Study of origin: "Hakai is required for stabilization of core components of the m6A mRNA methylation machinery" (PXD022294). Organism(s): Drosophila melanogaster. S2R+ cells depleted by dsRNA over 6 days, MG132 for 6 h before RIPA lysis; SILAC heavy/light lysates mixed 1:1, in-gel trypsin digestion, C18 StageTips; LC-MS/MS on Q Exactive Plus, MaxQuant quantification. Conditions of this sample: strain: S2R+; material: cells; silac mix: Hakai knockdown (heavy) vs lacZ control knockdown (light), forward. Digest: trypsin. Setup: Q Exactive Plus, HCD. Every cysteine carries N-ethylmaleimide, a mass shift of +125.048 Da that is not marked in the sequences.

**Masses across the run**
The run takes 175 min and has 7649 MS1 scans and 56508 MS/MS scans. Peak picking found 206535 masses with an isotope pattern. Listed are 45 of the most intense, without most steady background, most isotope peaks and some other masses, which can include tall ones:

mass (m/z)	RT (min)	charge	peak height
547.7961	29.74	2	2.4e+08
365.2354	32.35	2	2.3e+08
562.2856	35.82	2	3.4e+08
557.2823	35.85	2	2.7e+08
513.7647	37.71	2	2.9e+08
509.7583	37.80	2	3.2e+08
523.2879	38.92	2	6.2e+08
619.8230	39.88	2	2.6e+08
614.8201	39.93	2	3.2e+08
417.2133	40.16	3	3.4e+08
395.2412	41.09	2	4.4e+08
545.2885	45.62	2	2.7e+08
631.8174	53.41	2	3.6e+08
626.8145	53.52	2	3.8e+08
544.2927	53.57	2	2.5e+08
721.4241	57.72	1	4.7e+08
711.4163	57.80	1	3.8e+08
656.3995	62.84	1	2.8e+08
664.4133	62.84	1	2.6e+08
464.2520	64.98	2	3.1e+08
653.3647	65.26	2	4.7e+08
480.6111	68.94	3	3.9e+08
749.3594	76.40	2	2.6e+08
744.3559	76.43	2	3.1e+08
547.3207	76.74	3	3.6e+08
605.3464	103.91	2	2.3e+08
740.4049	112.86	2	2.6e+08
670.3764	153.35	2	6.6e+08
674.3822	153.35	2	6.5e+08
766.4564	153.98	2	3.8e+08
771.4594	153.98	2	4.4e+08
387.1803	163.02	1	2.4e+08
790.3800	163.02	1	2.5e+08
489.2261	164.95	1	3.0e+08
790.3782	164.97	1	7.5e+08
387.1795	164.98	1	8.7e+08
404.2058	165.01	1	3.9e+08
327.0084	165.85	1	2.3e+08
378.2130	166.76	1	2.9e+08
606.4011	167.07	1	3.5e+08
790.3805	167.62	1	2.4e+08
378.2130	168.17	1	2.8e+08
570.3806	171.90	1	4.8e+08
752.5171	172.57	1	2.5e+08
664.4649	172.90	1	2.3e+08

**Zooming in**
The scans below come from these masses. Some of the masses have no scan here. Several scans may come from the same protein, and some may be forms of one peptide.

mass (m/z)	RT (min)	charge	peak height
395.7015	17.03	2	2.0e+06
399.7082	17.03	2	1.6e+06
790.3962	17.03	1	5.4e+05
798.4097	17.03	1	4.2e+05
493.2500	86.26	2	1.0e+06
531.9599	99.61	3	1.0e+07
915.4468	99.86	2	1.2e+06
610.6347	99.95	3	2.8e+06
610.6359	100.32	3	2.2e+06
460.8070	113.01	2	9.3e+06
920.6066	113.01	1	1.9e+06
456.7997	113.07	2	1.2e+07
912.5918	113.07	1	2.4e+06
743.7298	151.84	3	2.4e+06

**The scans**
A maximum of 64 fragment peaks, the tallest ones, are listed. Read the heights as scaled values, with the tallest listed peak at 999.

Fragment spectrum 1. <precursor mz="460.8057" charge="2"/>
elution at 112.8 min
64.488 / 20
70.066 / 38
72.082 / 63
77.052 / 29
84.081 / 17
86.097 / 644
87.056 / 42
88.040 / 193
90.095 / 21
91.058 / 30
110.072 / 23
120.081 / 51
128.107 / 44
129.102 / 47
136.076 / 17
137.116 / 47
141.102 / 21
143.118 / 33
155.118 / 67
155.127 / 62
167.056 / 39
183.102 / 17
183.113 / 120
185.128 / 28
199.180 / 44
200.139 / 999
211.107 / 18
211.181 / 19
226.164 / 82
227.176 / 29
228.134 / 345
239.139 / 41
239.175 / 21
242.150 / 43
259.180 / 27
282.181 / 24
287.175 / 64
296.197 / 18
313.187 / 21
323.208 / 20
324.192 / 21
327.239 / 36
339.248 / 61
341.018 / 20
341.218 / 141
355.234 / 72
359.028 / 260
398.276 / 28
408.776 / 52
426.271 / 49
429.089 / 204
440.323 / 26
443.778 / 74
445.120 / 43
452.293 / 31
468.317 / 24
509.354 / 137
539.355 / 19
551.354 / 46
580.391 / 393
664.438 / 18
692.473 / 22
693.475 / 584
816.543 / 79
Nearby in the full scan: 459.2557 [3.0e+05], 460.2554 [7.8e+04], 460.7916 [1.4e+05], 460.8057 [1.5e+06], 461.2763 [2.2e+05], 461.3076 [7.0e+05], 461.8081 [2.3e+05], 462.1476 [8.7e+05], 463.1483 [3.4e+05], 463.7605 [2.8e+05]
Assignments: 155.127 y1 | 226.164 y2 | 339.248 y3 | 509.354 y5 | 580.391 y6 | 693.475 y7 | 228.134 b2 | 341.218 b3 | 137.116 y1-H2O | 211.107 b2-NH3 | 323.208 b3-H2O | 324.192 b3-NH3 | 87.056 a1 | 200.139 a2 | 452.293 parent-NH3 2+ | 185.128 int(LA) | 199.180 int(LL-CO) | 227.176 int(LL) | 242.150 int(LAG) | 355.234 int(LLAG) | 86.097 immonium L/I
Best hit: NLLAGLLAK[+8.0142]
Conf.: very high, 99%

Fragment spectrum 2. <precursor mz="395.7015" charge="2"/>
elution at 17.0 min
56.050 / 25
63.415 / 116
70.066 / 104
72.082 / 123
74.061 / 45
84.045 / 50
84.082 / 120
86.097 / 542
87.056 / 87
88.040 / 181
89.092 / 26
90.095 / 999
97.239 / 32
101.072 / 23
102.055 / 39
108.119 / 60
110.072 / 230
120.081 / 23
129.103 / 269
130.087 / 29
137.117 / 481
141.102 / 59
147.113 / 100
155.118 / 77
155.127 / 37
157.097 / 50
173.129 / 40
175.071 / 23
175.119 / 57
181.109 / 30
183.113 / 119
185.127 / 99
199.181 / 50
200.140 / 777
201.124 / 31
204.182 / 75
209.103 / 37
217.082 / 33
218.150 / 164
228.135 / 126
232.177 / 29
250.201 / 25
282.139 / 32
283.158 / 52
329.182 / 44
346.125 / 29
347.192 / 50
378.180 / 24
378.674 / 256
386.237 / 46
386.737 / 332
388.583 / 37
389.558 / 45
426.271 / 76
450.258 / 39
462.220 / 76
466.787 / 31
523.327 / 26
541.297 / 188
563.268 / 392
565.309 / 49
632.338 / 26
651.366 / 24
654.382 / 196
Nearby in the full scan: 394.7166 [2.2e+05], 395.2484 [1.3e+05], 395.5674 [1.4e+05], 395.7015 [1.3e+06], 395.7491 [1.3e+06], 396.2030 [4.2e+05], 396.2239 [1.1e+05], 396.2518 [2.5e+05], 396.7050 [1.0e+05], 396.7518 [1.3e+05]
Assignments: 147.113 y1 | 218.150 y2 | 347.192 y3 | 462.220 y4 | 563.268 y5 | 282.139 y5 2+ | 228.135 b2 | 329.182 b3 | 129.103 y1-H2O | 130.087 y1-NH3 | 201.124 y2-NH3 | 87.056 a1 | 200.140 a2 | 346.125 int(TDE) | 74.061 immonium T | 84.045 immonium E-H2O | 84.082 immonium K-NH3 | 86.097 immonium L/I | 88.040 immonium D | 102.055 immonium E
Best hit: NITDEAK
Conf.: very high, 99%

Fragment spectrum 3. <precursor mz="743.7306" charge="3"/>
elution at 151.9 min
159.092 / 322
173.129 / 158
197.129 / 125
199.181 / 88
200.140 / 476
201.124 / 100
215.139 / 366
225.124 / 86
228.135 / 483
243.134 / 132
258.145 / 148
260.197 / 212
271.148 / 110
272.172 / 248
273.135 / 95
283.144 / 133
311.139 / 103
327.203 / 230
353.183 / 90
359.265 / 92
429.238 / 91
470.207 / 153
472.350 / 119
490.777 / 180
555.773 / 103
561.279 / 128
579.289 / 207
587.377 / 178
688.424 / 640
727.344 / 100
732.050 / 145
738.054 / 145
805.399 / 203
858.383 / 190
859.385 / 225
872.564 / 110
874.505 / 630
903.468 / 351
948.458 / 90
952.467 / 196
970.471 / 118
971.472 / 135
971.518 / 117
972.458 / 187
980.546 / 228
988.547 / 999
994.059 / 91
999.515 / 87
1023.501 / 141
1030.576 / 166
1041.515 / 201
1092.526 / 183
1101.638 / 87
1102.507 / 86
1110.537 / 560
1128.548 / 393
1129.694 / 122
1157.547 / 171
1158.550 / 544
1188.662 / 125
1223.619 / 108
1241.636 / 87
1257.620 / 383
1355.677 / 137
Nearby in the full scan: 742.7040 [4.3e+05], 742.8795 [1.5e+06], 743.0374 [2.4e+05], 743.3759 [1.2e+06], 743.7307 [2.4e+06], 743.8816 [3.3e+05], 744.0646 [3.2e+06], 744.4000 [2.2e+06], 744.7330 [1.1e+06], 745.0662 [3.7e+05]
Assignments: 260.197 y2 | 359.265 y3 | 472.350 y4 | 587.377 y5 | 688.424 y6 | 874.505 y7 | 988.547 y8 | 1101.638 y9 | 1188.662 y10 | 243.134 b2 | 579.289 b5 | 970.471 b8 | 1041.515 b9 | 1128.548 b10 | 1241.636 b11 | 1355.677 b12 | 429.238 y7-NH3 2+ | 971.518 y8-NH3 | 225.124 b2-H2O | 353.183 b3-H2O | 561.279 b5-H2O | 805.399 b7-H2O | 952.467 b8-H2O | 1023.501 b9-H2O | 1110.537 b10-H2O | 555.773 b10-H2O 2+ | 1223.619 b11-H2O | 215.139 a2 | 738.054 parent-NH3 3+ | 173.129 int(SI-CO) | 200.140 int(IN-CO) | 201.124 int(SI) | 228.135 int(IN) | 159.092 immonium W | 971.472 b8 13C
Best hit: EIQAHPFFASINWTDLVLK
Conf.: very high, 99%

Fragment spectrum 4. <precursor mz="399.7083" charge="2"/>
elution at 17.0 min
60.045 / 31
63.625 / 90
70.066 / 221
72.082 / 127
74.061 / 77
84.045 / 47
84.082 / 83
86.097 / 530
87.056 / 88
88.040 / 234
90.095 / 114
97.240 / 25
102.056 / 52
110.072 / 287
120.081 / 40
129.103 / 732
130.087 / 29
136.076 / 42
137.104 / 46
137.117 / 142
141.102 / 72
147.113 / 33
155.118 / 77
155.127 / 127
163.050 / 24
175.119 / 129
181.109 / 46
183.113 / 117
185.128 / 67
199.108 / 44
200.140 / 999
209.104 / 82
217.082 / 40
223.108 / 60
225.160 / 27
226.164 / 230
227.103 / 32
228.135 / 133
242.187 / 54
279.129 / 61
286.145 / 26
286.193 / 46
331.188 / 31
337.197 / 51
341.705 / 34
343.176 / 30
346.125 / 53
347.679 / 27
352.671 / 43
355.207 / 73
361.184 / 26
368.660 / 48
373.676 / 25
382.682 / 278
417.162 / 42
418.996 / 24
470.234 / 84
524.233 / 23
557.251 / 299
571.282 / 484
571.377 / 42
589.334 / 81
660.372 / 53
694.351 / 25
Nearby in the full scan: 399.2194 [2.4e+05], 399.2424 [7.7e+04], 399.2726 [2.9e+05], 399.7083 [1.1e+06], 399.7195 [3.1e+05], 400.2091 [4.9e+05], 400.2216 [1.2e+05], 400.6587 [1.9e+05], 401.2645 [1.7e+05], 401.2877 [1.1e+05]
Relative to scan 2, this peptide measures about 8.01 Da heavier. The peaks in common include that scan's b2. Shifted by that mass: scan 2's y1 to 155.127, y2 to 226.164, y3 to 355.207, y4 to 470.234, y5 to 571.282.
Assignments: 155.127 y1 | 226.164 y2 | 355.207 y3 | 470.234 y4 | 571.282 y5 | 286.145 y5 2+ | 228.135 b2 | 137.117 y1-H2O | 337.197 y3-H2O | 87.056 a1 | 200.140 a2 | 346.125 int(TDE) | 417.162 int(TDEA) | 74.061 immonium T | 84.045 immonium E-H2O | 86.097 immonium L/I | 88.040 immonium D | 102.056 immonium E
Best hit: NITDEAK[+8.0142]
Conf.: very high, 99%

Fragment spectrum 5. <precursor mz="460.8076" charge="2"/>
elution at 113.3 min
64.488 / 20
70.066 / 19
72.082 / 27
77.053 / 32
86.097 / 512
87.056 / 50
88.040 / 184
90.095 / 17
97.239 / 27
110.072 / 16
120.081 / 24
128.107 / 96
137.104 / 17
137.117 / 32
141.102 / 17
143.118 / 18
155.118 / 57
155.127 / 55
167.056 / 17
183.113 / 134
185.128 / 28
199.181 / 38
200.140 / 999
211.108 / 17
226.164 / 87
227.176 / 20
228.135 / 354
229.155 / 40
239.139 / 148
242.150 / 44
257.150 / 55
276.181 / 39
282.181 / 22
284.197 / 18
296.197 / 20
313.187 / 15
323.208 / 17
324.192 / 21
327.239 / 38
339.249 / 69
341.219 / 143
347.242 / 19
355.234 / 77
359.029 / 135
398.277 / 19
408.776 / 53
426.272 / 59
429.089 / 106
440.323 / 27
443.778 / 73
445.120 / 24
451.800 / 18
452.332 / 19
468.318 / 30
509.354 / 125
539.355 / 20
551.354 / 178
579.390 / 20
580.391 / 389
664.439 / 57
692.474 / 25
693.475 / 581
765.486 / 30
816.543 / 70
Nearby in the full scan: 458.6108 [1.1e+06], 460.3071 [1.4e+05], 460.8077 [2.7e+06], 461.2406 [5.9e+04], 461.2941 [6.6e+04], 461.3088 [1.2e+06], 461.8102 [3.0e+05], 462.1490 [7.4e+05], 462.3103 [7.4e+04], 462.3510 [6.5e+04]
The same precursor as scan 1 and at about the same time. The peaks in common include that scan's b2, b3, y1, y2, y3, y5, y6 and y7.
Assignments: 155.127 y1 | 226.164 y2 | 339.249 y3 | 452.332 y4 | 509.354 y5 | 580.391 y6 | 693.475 y7 | 347.242 y7 2+ | 228.135 b2 | 341.219 b3 | 137.117 y1-H2O | 211.108 b2-NH3 | 323.208 b3-H2O | 324.192 b3-NH3 | 87.056 a1 | 200.140 a2 | 451.800 parent-H2O 2+ | 185.128 int(LA) | 199.181 int(LL-CO) | 227.176 int(LL) | 242.150 int(LAG) | 284.197 int(GLL) | 355.234 int(LLAG) | 86.097 immonium L/I
Best hit: NLLAGLLAK[+8.0142]
Conf.: very high, 99%

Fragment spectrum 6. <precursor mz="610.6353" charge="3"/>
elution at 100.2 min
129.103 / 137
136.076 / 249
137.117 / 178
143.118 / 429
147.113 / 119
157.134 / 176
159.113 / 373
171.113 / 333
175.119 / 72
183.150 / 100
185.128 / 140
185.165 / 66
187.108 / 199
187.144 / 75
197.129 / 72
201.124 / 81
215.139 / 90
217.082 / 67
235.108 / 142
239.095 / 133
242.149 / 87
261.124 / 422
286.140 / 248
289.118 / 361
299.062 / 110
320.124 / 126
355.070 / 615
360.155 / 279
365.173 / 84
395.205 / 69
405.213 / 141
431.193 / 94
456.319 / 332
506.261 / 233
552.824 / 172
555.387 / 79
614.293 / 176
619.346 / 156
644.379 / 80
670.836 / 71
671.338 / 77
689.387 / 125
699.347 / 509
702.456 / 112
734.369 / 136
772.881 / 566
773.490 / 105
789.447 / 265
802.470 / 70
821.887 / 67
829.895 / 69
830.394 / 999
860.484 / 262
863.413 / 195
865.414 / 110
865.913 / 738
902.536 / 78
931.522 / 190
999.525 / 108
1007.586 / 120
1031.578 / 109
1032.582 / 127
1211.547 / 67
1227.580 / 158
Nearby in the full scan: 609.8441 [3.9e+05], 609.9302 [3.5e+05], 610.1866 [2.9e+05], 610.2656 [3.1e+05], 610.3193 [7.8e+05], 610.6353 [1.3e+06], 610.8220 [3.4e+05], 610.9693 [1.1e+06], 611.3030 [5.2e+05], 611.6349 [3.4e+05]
Assignments: 185.128 y1 | 242.149 y2 | 405.213 y3 | 506.261 y4 | 619.346 y5 | 734.369 y6 | 863.413 y7 | 999.525 y8 | 1227.580 y9 | 614.293 y9 2+ | 670.836 y10 2+ | 699.347 y11 2+ | 772.881 y12 2+ | 830.394 y13 2+ | 865.913 y14 2+ | 171.113 b2 | 286.140 b3 | 1211.547 b10 | 821.887 y13-NH3 2+ | 143.118 a2 | 187.144 int(IT-CO) | 197.129 int(IT-H2O) | 215.139 int(IT) | 320.124 int(DFG) | 365.173 int(CK[+8.0142]) | 136.076 immonium Y | 671.338 y10 2+ 13C
Best hit: VADFGLCK[+8.0142]EDITYGR[+10.0083]
Conf.: very high, 99%

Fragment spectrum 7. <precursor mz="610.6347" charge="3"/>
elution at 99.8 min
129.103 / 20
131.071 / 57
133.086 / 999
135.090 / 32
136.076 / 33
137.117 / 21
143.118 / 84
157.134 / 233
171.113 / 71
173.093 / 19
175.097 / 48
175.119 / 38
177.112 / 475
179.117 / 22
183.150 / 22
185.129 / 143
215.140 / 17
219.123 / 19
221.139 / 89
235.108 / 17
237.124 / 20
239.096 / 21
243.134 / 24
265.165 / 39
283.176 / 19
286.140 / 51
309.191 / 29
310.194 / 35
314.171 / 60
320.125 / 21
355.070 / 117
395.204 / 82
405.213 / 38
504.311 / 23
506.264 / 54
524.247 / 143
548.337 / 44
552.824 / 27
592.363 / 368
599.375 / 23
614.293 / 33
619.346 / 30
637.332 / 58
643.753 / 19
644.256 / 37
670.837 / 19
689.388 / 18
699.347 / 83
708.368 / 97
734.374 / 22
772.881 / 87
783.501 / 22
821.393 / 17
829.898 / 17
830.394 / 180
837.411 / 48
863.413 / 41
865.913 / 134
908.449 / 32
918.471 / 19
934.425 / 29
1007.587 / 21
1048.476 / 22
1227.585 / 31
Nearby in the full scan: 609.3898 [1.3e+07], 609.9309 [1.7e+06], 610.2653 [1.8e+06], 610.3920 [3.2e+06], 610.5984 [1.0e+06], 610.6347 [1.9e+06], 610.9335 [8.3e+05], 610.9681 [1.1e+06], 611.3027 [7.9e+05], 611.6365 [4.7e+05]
The same precursor as scan 6 and at about the same time. Recurring here: that scan's y7, y9, y9 2+, y10 2+, y11 2+, y12 2+, y13 2+ and y14 2+.
Assignments: 185.129 y1 | 405.213 y3 | 506.264 y4 | 619.346 y5 | 734.374 y6 | 863.413 y7 | 1227.585 y9 | 614.293 y9 2+ | 670.837 y10 2+ | 699.347 y11 2+ | 772.881 y12 2+ | 830.394 y13 2+ | 865.913 y14 2+ | 171.113 b2 | 286.140 b3 | 821.393 y13-H2O 2+ | 143.118 a2 | 320.125 int(DFG) | 136.076 immonium Y
Best hit: VADFGLCK[+8.0142]EDITYGR[+10.0083]
Conf.: very high, 99%

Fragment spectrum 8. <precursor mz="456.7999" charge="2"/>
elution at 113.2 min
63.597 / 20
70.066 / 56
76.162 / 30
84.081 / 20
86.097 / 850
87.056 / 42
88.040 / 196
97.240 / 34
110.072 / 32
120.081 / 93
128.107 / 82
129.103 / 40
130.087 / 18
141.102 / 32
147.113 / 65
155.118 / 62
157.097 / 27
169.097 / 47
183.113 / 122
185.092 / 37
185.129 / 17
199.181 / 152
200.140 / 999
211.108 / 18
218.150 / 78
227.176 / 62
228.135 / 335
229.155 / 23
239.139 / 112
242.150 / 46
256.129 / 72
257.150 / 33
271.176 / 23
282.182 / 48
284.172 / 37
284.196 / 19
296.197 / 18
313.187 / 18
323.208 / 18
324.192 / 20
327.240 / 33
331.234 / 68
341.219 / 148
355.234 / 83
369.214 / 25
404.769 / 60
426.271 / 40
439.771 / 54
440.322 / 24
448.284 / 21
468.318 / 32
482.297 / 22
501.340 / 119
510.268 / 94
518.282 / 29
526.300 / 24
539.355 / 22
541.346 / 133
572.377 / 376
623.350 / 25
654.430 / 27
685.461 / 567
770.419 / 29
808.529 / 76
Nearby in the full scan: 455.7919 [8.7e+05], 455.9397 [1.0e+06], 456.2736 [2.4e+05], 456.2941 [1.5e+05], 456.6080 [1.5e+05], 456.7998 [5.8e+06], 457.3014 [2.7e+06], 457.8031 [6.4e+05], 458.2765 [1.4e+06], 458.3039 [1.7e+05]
Relative to scan 1, the neutral mass is about 8.01 Da lighter. The peaks in common include that scan's b2 and b3. Shifted by that mass: that scan's y1 to 147.113, y2 to 218.150, y3 to 331.234, y5 to 501.340, y6 to 572.377.
Assignments: 147.113 y1 | 218.150 y2 | 331.234 y3 | 501.340 y5 | 572.377 y6 | 685.461 y7 | 228.135 b2 | 341.219 b3 | 129.103 y1-H2O | 130.087 y1-NH3 | 211.108 b2-NH3 | 323.208 b3-H2O | 324.192 b3-NH3 | 87.056 a1 | 200.140 a2 | 448.284 parent-NH3 2+ | 185.129 int(LA) | 242.150 int(LAG) | 284.196 int(GLL) | 355.234 int(LLAG) | 84.081 immonium K-NH3 | 86.097 immonium L/I
Best hit: NLLAGLLAK
Conf.: very high, 99%
Probable second peptide in the scan: LLSPAIFLPEHK/3 at m/z 455.60, with 227.176 b2 | 284.172 y2 | 482.297 b5 | 510.268 y4 | 623.350 y5 | 770.419 y6

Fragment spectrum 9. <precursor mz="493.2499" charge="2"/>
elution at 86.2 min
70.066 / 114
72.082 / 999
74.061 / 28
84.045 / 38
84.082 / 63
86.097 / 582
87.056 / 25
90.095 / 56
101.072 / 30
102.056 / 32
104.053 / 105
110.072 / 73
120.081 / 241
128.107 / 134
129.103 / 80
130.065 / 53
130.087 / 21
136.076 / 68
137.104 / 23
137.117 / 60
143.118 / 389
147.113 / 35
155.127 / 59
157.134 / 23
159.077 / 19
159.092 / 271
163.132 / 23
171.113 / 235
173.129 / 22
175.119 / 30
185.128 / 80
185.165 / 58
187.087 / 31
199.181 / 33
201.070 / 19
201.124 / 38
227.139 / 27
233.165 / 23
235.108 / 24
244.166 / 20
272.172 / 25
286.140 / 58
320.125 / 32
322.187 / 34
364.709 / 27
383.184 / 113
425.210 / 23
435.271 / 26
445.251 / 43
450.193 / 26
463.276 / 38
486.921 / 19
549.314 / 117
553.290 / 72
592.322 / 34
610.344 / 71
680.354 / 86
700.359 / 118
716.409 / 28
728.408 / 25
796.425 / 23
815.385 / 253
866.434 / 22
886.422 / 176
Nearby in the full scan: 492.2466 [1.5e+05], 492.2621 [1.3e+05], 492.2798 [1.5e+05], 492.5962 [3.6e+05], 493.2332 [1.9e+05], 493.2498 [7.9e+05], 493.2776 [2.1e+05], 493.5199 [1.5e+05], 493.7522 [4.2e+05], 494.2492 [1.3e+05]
Against scan 7, the neutral mass is about 844.40 Da lighter. Shared peaks include that scan's b2 and b3. Moved by the same mass: scan 7's y9 to 383.184 (y2 here).
Assignments: 155.127 y1 | 383.184 y2 | 553.290 y4 | 700.359 y5 | 815.385 y6 | 886.422 y7 | 171.113 b2 | 286.140 b3 | 137.117 y1-H2O | 143.118 a2 | 320.125 int(DFG) | 72.082 immonium V | 86.097 immonium L/I | 120.081 immonium F
Best hit: VADFGLCK[+8.0142]
Conf.: very high, 99%

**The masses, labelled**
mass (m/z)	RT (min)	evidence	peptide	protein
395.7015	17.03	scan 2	NITDEAK	Akt
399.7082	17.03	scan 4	NITDEAK[+8.0142]	Akt
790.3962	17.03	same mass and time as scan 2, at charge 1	NITDEAK	Akt
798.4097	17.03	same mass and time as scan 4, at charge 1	NITDEAK[+8.0142]	Akt
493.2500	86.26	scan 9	VADFGLCK[+8.0142]	Akt
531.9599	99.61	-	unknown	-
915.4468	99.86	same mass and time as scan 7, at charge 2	VADFGLCK[+8.0142]EDITYGR[+10.0083]	Akt
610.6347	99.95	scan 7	VADFGLCK[+8.0142]EDITYGR[+10.0083]	Akt
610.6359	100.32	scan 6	VADFGLCK[+8.0142]EDITYGR[+10.0083]	Akt
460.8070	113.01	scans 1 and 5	NLLAGLLAK[+8.0142]	Akt
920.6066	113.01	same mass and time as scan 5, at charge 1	NLLAGLLAK[+8.0142]	Akt
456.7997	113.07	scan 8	NLLAGLLAK	Akt
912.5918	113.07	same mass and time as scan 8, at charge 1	NLLAGLLAK	Akt
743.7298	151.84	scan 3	EIQAHPFFASINWTDLVLK	Akt

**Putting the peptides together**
- Scans 1, 2, 3, 4, 5, 6, 7, 8 and 9: 5 peptides of RAC serine/threonine-protein kinase (Akt, Q8INB9). These scans cover residues 405-419, 486-501 and 516-534 of its 611 residues.